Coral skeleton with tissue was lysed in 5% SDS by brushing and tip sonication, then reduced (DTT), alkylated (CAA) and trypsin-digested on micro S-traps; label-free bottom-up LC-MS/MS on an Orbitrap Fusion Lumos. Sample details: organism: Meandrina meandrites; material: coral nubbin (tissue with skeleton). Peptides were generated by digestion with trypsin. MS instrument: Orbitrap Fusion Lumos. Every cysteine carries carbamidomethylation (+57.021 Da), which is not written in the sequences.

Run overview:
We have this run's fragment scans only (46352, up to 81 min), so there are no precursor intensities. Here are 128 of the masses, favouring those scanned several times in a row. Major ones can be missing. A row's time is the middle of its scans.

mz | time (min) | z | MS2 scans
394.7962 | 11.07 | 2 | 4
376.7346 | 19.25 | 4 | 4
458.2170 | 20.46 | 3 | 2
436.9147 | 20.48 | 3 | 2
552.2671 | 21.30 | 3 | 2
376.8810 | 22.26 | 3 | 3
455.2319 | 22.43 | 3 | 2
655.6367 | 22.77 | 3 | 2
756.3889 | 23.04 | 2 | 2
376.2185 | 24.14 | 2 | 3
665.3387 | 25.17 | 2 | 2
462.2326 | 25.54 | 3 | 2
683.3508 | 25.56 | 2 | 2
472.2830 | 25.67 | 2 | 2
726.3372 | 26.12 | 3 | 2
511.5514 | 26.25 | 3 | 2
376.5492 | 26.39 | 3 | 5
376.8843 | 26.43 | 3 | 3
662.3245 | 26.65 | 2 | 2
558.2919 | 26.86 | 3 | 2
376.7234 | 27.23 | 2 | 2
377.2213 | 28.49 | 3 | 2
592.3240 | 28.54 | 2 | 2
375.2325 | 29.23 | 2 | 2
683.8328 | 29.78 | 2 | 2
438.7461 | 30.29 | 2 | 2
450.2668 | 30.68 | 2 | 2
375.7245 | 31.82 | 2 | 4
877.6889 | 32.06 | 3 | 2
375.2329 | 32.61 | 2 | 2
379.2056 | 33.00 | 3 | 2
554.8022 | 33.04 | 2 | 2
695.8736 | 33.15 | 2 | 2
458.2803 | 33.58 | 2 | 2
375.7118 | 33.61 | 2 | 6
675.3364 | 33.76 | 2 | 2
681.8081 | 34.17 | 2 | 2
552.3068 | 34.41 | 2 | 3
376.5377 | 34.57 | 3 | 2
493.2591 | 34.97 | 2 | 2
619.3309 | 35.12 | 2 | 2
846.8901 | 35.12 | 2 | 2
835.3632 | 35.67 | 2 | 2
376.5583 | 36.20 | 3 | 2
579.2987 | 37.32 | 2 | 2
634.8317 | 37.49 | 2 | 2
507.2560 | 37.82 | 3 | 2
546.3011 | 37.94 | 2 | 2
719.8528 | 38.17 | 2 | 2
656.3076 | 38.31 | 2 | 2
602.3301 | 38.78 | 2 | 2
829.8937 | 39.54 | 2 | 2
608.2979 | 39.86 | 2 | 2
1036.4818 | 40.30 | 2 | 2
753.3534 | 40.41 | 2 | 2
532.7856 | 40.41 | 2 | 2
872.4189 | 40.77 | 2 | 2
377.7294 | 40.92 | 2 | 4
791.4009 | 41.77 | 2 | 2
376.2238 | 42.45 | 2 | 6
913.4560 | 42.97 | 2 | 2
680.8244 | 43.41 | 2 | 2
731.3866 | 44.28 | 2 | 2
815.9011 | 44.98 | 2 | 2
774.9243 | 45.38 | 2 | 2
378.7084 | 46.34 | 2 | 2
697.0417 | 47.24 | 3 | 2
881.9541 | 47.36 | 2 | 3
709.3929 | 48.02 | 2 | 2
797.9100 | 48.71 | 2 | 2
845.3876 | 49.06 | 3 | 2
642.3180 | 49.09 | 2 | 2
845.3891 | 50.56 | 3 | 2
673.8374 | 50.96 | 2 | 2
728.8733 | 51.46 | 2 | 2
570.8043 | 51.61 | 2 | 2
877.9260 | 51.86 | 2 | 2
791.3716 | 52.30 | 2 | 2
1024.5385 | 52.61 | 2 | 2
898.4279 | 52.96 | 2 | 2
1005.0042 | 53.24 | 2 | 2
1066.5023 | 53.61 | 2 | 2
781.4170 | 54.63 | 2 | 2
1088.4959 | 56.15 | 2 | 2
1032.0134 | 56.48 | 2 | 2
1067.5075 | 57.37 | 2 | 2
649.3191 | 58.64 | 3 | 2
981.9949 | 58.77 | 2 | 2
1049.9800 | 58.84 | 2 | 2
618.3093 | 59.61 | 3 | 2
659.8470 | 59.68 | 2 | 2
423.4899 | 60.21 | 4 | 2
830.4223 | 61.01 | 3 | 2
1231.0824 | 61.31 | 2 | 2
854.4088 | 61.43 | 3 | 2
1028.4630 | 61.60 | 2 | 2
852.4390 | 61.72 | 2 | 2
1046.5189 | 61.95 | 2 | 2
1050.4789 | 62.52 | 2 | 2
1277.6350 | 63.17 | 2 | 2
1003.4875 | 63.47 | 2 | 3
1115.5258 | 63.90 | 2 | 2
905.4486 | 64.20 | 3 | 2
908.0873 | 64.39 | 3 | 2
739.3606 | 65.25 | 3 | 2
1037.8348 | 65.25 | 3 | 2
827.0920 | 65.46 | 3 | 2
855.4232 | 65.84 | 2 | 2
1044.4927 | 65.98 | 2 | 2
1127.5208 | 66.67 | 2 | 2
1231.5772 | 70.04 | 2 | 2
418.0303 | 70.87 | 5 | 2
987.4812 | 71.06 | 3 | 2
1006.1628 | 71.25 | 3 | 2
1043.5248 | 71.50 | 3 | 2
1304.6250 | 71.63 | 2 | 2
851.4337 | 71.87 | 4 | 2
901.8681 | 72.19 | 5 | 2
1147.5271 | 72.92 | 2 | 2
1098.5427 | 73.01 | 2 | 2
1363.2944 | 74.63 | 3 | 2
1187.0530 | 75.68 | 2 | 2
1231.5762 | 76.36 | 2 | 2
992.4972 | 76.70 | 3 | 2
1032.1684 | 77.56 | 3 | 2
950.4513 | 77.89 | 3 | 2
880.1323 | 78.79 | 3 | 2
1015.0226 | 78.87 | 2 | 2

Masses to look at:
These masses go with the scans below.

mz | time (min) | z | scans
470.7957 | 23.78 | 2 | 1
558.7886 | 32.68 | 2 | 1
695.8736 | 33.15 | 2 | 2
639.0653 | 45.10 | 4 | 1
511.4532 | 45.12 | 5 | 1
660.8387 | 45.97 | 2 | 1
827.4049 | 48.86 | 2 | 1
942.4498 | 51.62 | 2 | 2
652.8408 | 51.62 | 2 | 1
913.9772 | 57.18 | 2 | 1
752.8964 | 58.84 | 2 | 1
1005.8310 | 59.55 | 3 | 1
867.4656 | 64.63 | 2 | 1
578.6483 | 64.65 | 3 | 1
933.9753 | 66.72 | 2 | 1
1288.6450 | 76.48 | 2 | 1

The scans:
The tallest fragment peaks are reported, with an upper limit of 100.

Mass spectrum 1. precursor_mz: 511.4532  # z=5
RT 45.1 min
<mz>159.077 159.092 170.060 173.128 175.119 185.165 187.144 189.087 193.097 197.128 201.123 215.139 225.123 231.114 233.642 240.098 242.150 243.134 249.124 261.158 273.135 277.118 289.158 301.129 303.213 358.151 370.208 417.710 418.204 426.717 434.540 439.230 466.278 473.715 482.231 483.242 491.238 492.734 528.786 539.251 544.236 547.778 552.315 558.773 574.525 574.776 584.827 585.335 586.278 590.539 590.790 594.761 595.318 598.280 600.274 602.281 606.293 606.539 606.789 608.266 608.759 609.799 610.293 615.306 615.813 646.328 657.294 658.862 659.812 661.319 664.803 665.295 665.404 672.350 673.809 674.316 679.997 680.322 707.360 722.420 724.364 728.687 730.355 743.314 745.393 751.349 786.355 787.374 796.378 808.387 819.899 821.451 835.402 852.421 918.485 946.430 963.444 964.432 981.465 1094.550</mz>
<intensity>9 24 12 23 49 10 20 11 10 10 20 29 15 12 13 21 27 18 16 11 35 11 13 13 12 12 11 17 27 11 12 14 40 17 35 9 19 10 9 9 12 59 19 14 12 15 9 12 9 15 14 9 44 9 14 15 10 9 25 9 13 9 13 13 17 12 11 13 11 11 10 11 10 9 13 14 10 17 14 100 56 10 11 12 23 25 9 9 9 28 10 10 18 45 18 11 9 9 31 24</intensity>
Peak assignments: no ion series assigned
Rank 1: not identified

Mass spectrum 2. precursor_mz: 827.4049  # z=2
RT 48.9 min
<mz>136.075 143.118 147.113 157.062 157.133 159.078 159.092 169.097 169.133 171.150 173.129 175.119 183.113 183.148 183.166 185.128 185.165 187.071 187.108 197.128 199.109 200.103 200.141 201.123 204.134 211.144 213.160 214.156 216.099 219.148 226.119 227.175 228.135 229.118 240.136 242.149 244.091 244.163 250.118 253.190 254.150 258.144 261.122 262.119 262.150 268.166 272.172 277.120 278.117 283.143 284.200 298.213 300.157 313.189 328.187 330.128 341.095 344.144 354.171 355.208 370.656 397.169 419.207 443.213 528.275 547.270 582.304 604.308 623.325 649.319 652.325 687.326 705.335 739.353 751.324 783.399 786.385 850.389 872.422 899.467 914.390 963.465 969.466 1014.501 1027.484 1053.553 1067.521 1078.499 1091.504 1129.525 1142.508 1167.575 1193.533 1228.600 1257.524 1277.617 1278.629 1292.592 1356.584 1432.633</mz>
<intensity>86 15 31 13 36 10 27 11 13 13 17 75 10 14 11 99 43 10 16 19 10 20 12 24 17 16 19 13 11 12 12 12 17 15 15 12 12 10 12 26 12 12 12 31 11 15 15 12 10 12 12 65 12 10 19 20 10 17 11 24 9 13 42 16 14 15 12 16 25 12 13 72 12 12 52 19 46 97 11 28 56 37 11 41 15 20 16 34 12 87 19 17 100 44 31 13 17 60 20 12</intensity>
Peak assignments: {"y1 +R": 175.119, "y3 +PM[Oxidation]": 419.207, "y4 +Q": 547.270, "y6 +GM[Oxidation]": 751.324, "y7 +Y": 914.390, "y8 +L": 1027.484, "y9 +D": 1142.508, "y10 +D": 1257.524, "y11 +V": 1356.584, "b2 +LA": 185.128, "b3 +I": 298.213, "y3-CH4SO": 355.208, "y6-CH4SO": 687.326, "y7-CH4SO": 850.389, "y9-CH4SO": 1078.499, "y10-CH4SO": 1193.533, "y11-CH4SO": 1292.592, "a2": 157.133, "internal-IVD": 328.187, "internal-VDD": 330.128, "internal-DDL": 344.144, "internal-IVDD": 443.213, "Y immonium": 136.075}
Rank 1: LAIVDDLYGM[Oxidation]QPM[Oxidation]R
Chance of being right: 0.99

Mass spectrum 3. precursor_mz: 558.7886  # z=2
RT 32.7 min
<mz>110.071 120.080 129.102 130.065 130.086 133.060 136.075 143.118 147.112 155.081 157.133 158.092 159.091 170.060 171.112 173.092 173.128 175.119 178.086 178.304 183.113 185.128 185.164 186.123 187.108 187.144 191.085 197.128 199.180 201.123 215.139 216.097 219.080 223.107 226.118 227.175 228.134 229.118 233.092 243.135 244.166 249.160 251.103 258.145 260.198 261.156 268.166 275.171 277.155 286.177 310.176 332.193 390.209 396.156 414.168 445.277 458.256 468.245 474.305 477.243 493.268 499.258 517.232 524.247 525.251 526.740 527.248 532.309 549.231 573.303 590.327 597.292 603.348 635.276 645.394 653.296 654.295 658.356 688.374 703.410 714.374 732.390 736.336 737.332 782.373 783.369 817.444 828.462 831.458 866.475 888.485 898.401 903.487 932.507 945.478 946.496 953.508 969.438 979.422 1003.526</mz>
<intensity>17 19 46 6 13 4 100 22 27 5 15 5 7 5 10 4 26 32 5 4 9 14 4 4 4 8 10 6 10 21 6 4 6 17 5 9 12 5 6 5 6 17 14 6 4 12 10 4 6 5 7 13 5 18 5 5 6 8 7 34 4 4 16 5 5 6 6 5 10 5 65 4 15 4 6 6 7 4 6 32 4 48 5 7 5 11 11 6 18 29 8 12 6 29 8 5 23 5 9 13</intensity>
Peak assignments: {"y1 +R": 175.119, "y3 +SQ": 390.209, "y4 +S": 477.243, "y5 +I": 590.327, "y6 +I": 703.410, "y7 +Y": 866.475, "y8 +S": 953.508, "b2 +YS": 251.103, "b3 +Y": 414.168, "b4 +I": 527.248, "y1-NH3": 158.092, "y5-NH3": 573.303, "y8-H2O^2": 468.245, "b2-H2O": 233.092, "b3-H2O": 396.156, "a2": 223.107, "a4": 499.258, "Y immonium": 136.075}
Rank 1: YSYIISSQR
Chance of being right: 0.99

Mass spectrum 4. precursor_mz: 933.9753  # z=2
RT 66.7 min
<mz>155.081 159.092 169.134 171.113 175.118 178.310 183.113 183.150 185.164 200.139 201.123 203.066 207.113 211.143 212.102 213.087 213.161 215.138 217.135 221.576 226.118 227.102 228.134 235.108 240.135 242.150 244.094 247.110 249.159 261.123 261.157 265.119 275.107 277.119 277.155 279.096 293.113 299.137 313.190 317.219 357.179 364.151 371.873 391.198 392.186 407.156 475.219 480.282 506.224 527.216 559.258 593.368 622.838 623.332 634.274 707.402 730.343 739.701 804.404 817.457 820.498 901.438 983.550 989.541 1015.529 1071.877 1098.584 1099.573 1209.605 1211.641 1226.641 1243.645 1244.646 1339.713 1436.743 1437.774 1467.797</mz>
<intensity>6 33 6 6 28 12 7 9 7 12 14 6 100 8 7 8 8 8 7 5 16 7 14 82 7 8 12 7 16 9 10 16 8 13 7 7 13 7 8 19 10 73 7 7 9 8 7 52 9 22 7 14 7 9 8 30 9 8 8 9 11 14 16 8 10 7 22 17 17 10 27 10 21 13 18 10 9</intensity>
Peak assignments: {"y3 +GLK": 317.219, "y4 +Y": 480.282, "y5 +I": 593.368, "y6 +N": 707.402, "y7 +I": 820.498, "y8 +Y": 983.550, "y9 +D": 1098.584, "y10 +Q": 1226.641, "y11 +I": 1339.713, "b2 +SF": 235.108, "b3 +E": 364.151, "b4 +Y": 527.216, "y10-NH3": 1209.605, "a2": 207.113, "internal-GL": 171.113, "internal-IN-CO": 200.139, "internal-IN": 228.134, "internal-IQ": 242.150, "internal-QD": 244.094, "internal-YI-CO": 249.159, "internal-EY-CO": 265.119, "internal-FE": 277.119, "internal-YI": 277.155, "internal-DY": 279.096, "internal-EY": 293.113, "internal-IQD": 357.179, "internal-YIN": 391.198, "internal-QDY": 407.156, "internal-DYIN": 506.224}
Rank 1: SFEYIQDYINIYGLK selected as M+1
Chance of being right: 0.99

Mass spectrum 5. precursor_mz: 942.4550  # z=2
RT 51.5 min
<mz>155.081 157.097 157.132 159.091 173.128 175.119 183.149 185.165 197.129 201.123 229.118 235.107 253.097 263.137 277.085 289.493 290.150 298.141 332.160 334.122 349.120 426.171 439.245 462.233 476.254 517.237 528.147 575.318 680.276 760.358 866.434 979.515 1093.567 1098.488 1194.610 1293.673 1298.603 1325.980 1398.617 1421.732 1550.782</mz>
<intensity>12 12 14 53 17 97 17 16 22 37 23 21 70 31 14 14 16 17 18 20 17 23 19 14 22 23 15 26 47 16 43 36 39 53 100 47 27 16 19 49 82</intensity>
Peak assignments: {"y1 +R": 175.119, "y2 +D": 290.150, "y7": 866.434, "y8 +I": 979.515, "y9 +N": 1093.567, "y10 +T": 1194.610, "y11 +V": 1293.673, "y13 +GA": 1421.732, "y14 +E": 1550.782, "b2 +WM[Oxidation]": 334.122, "internal-VT-CO": 173.128, "internal-VT": 201.123, "internal-LD": 229.118, "internal-M[Oxidation]E": 277.085, "W immonium": 159.091}
Rank 1: WM[Oxidation]EGAVTNISYNVLDR
Chance of being right: 0.98

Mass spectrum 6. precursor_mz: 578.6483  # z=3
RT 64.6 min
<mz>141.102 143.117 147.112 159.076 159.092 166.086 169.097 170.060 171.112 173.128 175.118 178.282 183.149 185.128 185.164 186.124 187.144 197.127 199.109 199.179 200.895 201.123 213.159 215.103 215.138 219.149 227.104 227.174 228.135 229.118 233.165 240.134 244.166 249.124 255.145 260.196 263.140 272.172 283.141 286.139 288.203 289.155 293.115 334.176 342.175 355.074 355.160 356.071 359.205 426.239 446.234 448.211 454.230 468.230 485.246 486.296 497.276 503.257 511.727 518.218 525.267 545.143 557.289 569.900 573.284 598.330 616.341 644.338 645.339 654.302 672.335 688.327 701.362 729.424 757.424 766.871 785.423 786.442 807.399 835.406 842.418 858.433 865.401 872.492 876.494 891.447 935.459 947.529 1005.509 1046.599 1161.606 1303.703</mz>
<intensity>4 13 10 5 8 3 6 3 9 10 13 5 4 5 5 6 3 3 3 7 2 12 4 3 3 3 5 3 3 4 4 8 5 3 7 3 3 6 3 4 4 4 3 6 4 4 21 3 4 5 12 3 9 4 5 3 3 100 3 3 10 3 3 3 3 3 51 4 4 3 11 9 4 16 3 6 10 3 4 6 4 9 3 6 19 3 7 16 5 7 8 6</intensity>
Peak assignments: {"y1 +R": 175.118, "y2 +P": 272.172, "y3 +S": 359.205, "y4 +S": 446.234, "y5 +G": 503.257, "y6 +L": 616.341, "y7 +L": 729.424, "y8 +F": 876.494, "y9 +A": 947.529, "y10 +V": 1046.599, "y13 +AAD": 1303.703, "b2 +GL": 171.112, "b3 +Y": 334.176, "b7": 688.327, "b9 +VA": 858.433, "b10 +F": 1005.509, "y2-NH3": 255.145, "y3-NH3": 342.175, "y5-H2O": 485.246, "y6-H2O": 598.330, "a2": 143.117, "internal-PA-CO": 141.102, "internal-PA": 169.097, "internal-LL-CO": 199.179, "internal-DV": 215.103, "internal-LL": 227.174, "internal-PAA": 240.134, "internal-ADV": 286.139, "internal-PAAD": 355.160, "internal-PAADV": 454.230, "internal-PAADVA": 525.267}
Rank 1: GLYPAADVAFLLGSSPR
Chance of being right: 0.99

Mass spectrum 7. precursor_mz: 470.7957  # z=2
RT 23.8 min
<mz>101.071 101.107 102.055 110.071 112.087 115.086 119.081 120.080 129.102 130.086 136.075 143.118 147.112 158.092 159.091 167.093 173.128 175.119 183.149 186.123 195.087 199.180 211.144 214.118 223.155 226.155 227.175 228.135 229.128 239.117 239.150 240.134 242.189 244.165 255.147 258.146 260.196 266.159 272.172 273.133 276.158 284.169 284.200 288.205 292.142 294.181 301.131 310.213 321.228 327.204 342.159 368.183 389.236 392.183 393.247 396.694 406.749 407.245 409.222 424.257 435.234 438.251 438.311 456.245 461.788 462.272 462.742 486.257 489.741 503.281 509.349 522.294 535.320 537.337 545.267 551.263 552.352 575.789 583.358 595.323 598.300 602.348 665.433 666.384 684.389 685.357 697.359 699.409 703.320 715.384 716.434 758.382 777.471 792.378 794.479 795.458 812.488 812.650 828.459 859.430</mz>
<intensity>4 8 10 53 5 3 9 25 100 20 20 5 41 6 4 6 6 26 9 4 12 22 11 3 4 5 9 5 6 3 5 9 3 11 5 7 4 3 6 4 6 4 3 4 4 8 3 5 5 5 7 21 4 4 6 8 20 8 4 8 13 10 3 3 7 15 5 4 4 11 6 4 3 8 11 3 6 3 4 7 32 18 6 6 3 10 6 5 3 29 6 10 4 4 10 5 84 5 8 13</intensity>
Peak assignments: {"y1 +K": 147.112, "y2 +E": 276.158, "y3 +L": 389.236, "y4 +N": 503.281, "y5 +V": 602.348, "y7 +PL": 812.488, "y7^2": 406.749, "b2 +KP": 226.155, "b4 +LV": 438.311, "b5 +N": 552.352, "b6 +L": 665.433, "b7 +E": 794.479, "y1-H2O": 129.102, "y1-NH3": 130.086, "y2-H2O": 258.146, "y4-NH3": 486.257, "y7-NH3": 795.458, "b3-H2O": 321.228, "b4-NH3^2": 211.144, "b5-NH3": 535.320, "a1": 101.107, "precursor-H2O^2": 461.788, "internal-PLV": 310.213, "internal-LVN": 327.204, "internal-PLVN": 424.257, "internal-VNLE": 456.245, "internal-PLVNL": 537.337, "internal-PLVNLE": 666.384, "E immonium": 102.055}
Rank 1: KPLVNLEK
Chance of being right: 0.99

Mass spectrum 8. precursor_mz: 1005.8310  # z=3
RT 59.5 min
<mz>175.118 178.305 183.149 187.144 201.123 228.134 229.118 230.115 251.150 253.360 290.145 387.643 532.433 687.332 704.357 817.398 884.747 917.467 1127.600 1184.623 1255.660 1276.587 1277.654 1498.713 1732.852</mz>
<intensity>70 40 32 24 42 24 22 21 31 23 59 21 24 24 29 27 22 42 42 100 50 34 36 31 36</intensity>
Peak assignments: {"y1 +R": 175.118, "y2 +D": 290.145, "y6": 704.357, "y8 +NV": 917.467, "y10 +PL": 1127.600, "y11 +G": 1184.623, "y12 +A": 1255.660, "b2 +LH": 251.150, "b11": 1276.587, "y6-NH3": 687.332, "internal-ID-CO": 201.123, "internal-LN": 228.134, "internal-ID": 229.118}
Rank 1: LHLQSTDYGNFLQNEAGPLNVSVIDDR
Chance of being right: 0.90

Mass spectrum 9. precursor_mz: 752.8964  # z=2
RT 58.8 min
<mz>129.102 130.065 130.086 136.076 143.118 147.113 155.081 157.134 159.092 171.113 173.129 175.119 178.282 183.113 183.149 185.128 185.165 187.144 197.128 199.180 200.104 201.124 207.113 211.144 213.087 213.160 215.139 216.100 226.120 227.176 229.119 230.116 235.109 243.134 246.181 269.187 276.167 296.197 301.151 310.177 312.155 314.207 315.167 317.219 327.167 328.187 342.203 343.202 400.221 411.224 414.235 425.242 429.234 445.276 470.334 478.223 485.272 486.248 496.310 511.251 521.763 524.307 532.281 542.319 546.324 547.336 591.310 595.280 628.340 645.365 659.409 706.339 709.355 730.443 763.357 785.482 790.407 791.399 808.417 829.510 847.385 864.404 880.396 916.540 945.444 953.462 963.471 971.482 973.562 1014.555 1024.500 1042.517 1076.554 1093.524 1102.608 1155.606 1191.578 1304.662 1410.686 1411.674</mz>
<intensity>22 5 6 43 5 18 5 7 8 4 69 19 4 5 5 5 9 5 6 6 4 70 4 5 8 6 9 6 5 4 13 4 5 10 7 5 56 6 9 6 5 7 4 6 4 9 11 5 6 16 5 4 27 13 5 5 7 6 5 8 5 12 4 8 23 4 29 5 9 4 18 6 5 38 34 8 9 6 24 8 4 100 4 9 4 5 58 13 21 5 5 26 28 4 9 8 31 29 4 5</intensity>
Peak assignments: {"y1 +R": 175.119, "y2 +T": 276.167, "y4 +SD": 478.223, "y5 +L": 591.310, "y6 +D": 706.339, "y7 +G": 763.357, "y8 +T": 864.404, "y9 +V": 963.471, "y10 +L": 1076.554, "y11 +D": 1191.578, "y12 +L": 1304.662, "b2 +TV": 201.124, "b3 +L": 314.207, "b4 +D": 429.234, "b5 +L": 542.319, "y8-NH3": 847.385, "b2-H2O": 183.113, "b3-H2O": 296.197, "b4-H2O": 411.224, "b5-H2O": 524.307, "a2": 173.129, "internal-VL-CO": 185.165, "internal-VL": 213.160, "internal-LD": 229.119, "internal-VLD": 328.187, "internal-LDL": 342.203}
Rank 1: TVLDLVTGDLSDTR
Chance of being right: 0.99
Further peaks fit a co-eluting peptide: LGPDQPTVYALEGSVAITGAAVK [z=3] - y1 147.113, b2 171.113, y2 246.181, y3 317.219, y5 445.276, b5 511.251, y6 546.324, y7 659.409, b7 709.355, y8 730.443, b8 808.417, y9 829.510, y10 916.540, b9 971.482, y11 973.562, b10 1042.517, y12 1102.608, b11 1155.606

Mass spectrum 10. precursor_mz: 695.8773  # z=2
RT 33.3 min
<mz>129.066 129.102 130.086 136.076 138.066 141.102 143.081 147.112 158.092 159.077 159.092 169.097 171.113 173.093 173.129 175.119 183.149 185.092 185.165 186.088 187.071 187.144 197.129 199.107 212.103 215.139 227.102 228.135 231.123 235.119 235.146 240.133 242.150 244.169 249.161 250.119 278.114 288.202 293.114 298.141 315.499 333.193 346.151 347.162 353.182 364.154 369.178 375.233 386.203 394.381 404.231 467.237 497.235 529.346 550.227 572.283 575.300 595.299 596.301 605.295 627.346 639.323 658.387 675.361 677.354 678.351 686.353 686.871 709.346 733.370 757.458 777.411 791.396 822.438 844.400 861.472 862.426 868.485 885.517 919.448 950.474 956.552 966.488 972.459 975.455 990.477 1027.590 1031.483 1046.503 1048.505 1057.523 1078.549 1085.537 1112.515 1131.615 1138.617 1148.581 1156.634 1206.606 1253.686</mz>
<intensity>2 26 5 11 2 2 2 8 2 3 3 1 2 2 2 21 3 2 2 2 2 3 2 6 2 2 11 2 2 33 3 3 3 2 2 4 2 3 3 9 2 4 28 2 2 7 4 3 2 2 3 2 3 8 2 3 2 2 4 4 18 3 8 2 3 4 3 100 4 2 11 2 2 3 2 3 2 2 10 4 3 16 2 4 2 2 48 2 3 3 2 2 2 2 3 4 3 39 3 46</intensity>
Peak assignments: {"y1 +R": 175.119, "y2 +I": 288.202, "y4 +QI": 529.346, "y5 +E": 658.387, "y6 +V": 757.458, "y7 +Q": 885.517, "y8 +A": 956.552, "y9 +A": 1027.590, "y10 +E": 1156.634, "y11 +P": 1253.686, "y11^2": 627.346, "b2 +HP": 235.119, "b7": 733.370, "y1-NH3": 158.092, "y7-NH3": 868.485, "y10-H2O": 1138.617, "b3-H2O": 346.151, "b8-H2O": 844.400, "b9-H2O": 972.459, "b10-H2O": 1085.537, "precursor-H2O^2": 686.871, "internal-AA": 143.081, "internal-PE-CO": 199.107, "internal-PE": 227.102, "internal-QV": 228.135, "internal-PEA": 298.141, "internal-PEAA": 369.178, "internal-PEAAQ": 497.235, "internal-PEAAQV": 596.301}
Rank 1: HPEAAQVEQIIR
Chance of being right: 0.99
Further peaks fit a co-eluting peptide: LAGAQQIHSFYR [z=2] - b3 242.150, y4 572.283, y5 709.346, y8 1078.549, y10 1206.606

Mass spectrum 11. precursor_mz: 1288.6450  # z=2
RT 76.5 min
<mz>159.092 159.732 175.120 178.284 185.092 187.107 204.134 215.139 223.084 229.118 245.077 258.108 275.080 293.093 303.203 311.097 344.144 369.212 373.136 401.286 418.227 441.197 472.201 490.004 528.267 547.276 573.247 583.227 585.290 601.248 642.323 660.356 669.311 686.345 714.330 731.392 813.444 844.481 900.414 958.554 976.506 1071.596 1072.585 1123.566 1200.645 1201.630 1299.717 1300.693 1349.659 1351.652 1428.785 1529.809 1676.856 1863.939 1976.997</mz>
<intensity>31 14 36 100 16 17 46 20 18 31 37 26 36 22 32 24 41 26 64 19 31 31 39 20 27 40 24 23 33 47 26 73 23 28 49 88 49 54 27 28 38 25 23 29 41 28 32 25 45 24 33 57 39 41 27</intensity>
Peak assignments: {"y2 +GK": 204.134, "y3 +V": 303.203, "y4 +D": 418.227, "y5 +E": 547.276, "y6 +L": 660.356, "y7 +A": 731.392, "y8 +L": 844.481, "y10 +NL": 1071.596, "y11 +E": 1200.645, "y12 +V": 1299.717, "y14 +TE": 1529.809, "y15 +F": 1676.856, "b3 +GAE": 258.108, "b4 +D": 373.136, "b5 +V": 472.201, "b6 +E": 601.248, "b7 +L": 714.330, "b8 +W": 900.414, "y2-NH3": 187.107, "b6-H2O": 583.227, "a6": 573.247, "internal-VE": 229.118, "internal-ED": 245.077, "internal-EDV": 344.144, "W immonium": 159.092}
Rank 1: GAEDVELWFTEVENLLALEDVGK
Chance of being right: 0.99

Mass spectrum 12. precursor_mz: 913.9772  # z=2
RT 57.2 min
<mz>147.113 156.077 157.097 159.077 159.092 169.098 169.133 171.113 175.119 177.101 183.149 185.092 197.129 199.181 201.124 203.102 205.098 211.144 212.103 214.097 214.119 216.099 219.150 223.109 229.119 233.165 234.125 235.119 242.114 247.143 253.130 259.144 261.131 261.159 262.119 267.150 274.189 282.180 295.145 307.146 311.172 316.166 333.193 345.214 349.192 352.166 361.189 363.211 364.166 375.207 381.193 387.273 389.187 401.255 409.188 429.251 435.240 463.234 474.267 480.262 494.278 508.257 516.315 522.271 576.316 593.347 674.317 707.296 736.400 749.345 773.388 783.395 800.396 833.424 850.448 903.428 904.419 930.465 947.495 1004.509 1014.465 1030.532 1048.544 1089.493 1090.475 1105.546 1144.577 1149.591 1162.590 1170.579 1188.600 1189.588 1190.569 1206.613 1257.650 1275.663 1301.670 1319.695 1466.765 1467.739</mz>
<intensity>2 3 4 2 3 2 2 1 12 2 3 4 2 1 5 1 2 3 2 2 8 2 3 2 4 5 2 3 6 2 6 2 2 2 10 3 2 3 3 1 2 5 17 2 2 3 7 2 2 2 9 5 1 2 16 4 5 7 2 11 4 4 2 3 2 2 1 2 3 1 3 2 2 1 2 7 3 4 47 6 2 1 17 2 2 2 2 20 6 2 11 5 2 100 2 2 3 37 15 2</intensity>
Peak assignments: {"y1 +R": 175.119, "y2 +V": 274.189, "y3 +L": 387.273, "y4 +E": 516.315, "y6 +GY": 736.400, "y7 +N": 850.448, "y8 +P": 947.495, "y9 +T": 1048.544, "y10 +T": 1149.591, "y11 +G": 1206.613, "y12 +I": 1319.695, "y13 +F": 1466.765, "b2 +VG": 157.097, "b3 +G": 214.119, "b4 +F": 361.189, "b5 +F": 508.257, "y7-NH3": 833.424, "y8-NH3": 930.465, "y9-H2O": 1030.532, "y11-H2O": 1188.600, "y11-NH3": 1189.588, "a4": 333.193, "a5": 480.262, "internal-GT": 159.077, "internal-IG": 171.113, "internal-GF-CO": 177.101, "internal-TT-H2O": 185.092, "internal-TT": 203.102, "internal-GF": 205.098, "internal-PN": 212.103, "internal-FI-CO": 233.165, "internal-FI": 261.159, "internal-GGF": 262.119, "internal-FF-CO": 267.150, "internal-FF": 295.145, "internal-GFF": 352.166, "internal-GGFF": 409.188, "internal-PNGYEL": 674.317}
Rank 1: VGGFFIGTTPNGYELVR
Chance of being right: 0.99

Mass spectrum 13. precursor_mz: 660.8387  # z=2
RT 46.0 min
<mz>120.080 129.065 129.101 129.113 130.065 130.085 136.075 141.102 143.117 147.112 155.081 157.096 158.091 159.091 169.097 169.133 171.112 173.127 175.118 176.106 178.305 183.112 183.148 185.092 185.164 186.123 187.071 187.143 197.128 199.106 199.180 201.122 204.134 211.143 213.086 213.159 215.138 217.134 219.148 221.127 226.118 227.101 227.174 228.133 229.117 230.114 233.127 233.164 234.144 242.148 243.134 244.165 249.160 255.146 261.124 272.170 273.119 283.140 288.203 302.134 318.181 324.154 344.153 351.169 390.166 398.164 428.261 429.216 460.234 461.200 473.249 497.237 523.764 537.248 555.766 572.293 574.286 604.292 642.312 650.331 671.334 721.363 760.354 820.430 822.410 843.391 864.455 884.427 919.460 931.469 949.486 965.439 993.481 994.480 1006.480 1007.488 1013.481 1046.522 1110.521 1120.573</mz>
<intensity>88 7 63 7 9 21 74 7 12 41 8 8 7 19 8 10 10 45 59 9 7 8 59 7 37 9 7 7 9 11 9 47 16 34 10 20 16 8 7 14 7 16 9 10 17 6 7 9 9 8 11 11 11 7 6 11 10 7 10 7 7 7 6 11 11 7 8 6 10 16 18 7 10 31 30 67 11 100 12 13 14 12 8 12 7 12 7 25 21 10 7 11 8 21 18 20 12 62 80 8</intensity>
Peak assignments: {"y1 +K": 147.112, "y2 +G": 204.134, "y3 +M[Oxidation]": 351.169, "y4 +W": 537.248, "y5 +I": 650.331, "y6 +A": 721.363, "y7 +Y": 884.427, "y8 +E": 1013.481, "y9 +P": 1110.521, "y9^2": 555.766, "y10^2 +P": 604.292, "b2 +LP": 211.143, "b6": 671.334, "y1-H2O": 129.101, "y1-NH3": 130.085, "y2-H2O": 186.123, "y4-CH4SO": 473.249, "y7-CH4SO": 820.430, "y9-CH4SO": 1046.522, "y9-CH4SO^2": 523.764, "y10-CH4SO^2": 572.293, "a2": 183.148, "internal-PPE": 324.154, "internal-PEY": 390.166, "internal-PEYA": 461.200, "internal-PEYAI": 574.286, "Y immonium": 136.075, "W immonium": 159.091}
Rank 1: LPPEYAIWM[Oxidation]GK
Chance of being right: 0.99

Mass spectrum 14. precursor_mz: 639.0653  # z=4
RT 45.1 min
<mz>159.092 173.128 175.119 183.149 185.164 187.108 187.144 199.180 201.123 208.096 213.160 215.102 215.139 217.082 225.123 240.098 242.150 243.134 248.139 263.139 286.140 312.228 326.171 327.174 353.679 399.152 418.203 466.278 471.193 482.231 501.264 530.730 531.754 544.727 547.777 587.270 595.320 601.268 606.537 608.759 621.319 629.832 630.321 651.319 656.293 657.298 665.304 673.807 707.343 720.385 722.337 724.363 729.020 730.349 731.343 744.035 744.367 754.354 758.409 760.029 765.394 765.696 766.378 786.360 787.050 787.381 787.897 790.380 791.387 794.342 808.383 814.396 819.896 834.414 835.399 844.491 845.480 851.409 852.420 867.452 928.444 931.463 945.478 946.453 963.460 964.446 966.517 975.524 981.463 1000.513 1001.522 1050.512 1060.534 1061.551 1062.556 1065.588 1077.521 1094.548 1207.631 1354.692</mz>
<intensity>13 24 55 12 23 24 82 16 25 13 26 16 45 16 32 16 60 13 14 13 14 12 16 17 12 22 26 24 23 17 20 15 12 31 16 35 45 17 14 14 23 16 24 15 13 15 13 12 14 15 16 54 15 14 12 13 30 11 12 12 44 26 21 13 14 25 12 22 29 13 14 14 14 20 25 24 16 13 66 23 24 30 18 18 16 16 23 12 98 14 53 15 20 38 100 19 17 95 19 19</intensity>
Peak assignments: no ion series assigned
Rank 1: unassigned

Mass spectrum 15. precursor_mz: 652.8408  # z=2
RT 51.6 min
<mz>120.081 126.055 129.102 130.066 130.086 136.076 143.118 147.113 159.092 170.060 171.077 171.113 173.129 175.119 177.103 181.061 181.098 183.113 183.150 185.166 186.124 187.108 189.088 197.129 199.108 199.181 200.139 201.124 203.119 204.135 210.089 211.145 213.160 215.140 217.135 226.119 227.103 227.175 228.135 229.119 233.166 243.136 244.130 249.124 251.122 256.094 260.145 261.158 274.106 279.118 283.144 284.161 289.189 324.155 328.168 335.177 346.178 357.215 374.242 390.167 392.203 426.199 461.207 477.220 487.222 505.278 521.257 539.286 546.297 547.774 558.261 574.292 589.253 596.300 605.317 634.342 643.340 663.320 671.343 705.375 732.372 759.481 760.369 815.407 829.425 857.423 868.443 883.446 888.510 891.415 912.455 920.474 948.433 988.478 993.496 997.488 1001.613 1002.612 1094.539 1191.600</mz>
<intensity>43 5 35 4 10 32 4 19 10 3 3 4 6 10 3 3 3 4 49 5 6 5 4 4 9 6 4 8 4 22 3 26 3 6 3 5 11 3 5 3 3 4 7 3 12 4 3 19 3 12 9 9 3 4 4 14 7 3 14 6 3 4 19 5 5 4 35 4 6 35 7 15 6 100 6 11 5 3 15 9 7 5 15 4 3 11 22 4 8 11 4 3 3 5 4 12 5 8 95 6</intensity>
Compared with scan 13, this peptide measures about 16.00 Da lighter. Shared peaks include that scan's b2, b6, y1 and y2. Moved by the same mass: that scan's y3 to 335.177, y4 to 521.257, y5 to 634.342, y6 to 705.375, y7 to 868.443.
Peak assignments: {"y1 +K": 147.113, "y2 +G": 204.135, "y3 +M": 335.177, "y4 +W": 521.257, "y5 +I": 634.342, "y6 +A": 705.375, "y7 +Y": 868.443, "y8 +E": 997.488, "y9 +P": 1094.539, "y9^2": 547.774, "y10 +P": 1191.600, "y10^2": 596.300, "b2 +LP": 211.145, "b6": 671.343, "y1-H2O": 129.102, "y1-NH3": 130.086, "y2-H2O": 186.124, "y2-NH3": 187.108, "a2": 183.150, "internal-PE-CO": 199.108, "internal-PE": 227.103, "internal-PPE": 324.155, "internal-PEY": 390.167, "internal-PEYA": 461.207, "internal-PPEY": 487.222, "internal-PPEYA": 558.261, "internal-PEYAI": 574.292, "internal-PEYAIW": 760.369, "Y immonium": 136.076, "W immonium": 159.092}
Rank 1: LPPEYAIWMGK
Chance of being right: 0.99

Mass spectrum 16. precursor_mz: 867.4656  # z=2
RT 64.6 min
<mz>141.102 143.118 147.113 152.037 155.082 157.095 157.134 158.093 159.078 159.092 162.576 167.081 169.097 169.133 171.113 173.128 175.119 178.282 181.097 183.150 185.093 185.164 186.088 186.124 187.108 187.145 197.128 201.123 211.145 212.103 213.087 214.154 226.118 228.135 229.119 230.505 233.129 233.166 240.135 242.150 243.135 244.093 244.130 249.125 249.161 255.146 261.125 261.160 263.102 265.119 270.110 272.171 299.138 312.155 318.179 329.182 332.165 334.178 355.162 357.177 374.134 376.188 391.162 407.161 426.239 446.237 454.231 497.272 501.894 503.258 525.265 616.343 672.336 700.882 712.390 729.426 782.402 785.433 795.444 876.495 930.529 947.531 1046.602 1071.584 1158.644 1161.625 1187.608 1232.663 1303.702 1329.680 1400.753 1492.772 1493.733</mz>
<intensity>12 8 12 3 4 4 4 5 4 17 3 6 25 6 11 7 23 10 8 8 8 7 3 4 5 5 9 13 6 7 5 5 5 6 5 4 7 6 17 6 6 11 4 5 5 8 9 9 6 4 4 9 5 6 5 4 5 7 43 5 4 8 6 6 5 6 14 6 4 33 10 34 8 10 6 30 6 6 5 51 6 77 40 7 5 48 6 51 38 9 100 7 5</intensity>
Same neutral mass as scan 6, in a different charge state and at about the same time. Shared peaks include scan 6's y4, y5, y6, y7, y8, y9, y10 and y13.
Peak assignments: {"y1 +R": 175.119, "y2 +P": 272.171, "y4 +SS": 446.237, "y5 +G": 503.258, "y6 +L": 616.343, "y7 +L": 729.426, "y8 +F": 876.495, "y9 +A": 947.531, "y10 +V": 1046.602, "y11 +D": 1161.625, "y12 +A": 1232.663, "y13 +A": 1303.702, "y14 +P": 1400.753, "y14^2": 700.882, "b2 +GL": 171.113, "b3 +Y": 334.178, "y1-NH3": 158.093, "y2-NH3": 255.146, "a2": 143.118, "internal-PA-CO": 141.102, "internal-SP-CO": 157.095, "internal-SP-H2O": 167.081, "internal-PA": 169.097, "internal-SP": 185.093, "internal-YP-CO": 233.129, "internal-FL-CO": 233.166, "internal-PAA": 240.135, "internal-YP": 261.125, "internal-FL": 261.160, "internal-VAF": 318.179, "internal-PAAD": 355.162, "internal-AADV": 357.177, "internal-PAADV": 454.231, "internal-PAADVA": 525.265}
Rank 1: GLYPAADVAFLLGSSPR
Chance of being right: 0.99

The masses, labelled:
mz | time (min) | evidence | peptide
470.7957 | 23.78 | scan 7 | KPLVNLEK
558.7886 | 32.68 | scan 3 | YSYIISSQR
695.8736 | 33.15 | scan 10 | HPEAAQVEQIIR
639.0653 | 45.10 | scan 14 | unassigned
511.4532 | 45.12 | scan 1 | unassigned
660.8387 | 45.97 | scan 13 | LPPEYAIWM[Oxidation]GK
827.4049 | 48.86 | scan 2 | LAIVDDLYGM[Oxidation]QPM[Oxidation]R
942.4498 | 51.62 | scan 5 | WM[Oxidation]EGAVTNISYNVLDR
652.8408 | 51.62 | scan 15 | LPPEYAIWMGK
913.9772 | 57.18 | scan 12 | VGGFFIGTTPNGYELVR
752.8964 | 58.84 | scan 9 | TVLDLVTGDLSDTR
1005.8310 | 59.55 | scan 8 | LHLQSTDYGNFLQNEAGPLNVSVIDDR
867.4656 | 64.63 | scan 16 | GLYPAADVAFLLGSSPR
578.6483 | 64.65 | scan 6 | GLYPAADVAFLLGSSPR
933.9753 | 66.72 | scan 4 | SFEYIQDYINIYGLK selected as M+1
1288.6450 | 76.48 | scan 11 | GAEDVELWFTEVENLLALEDVGK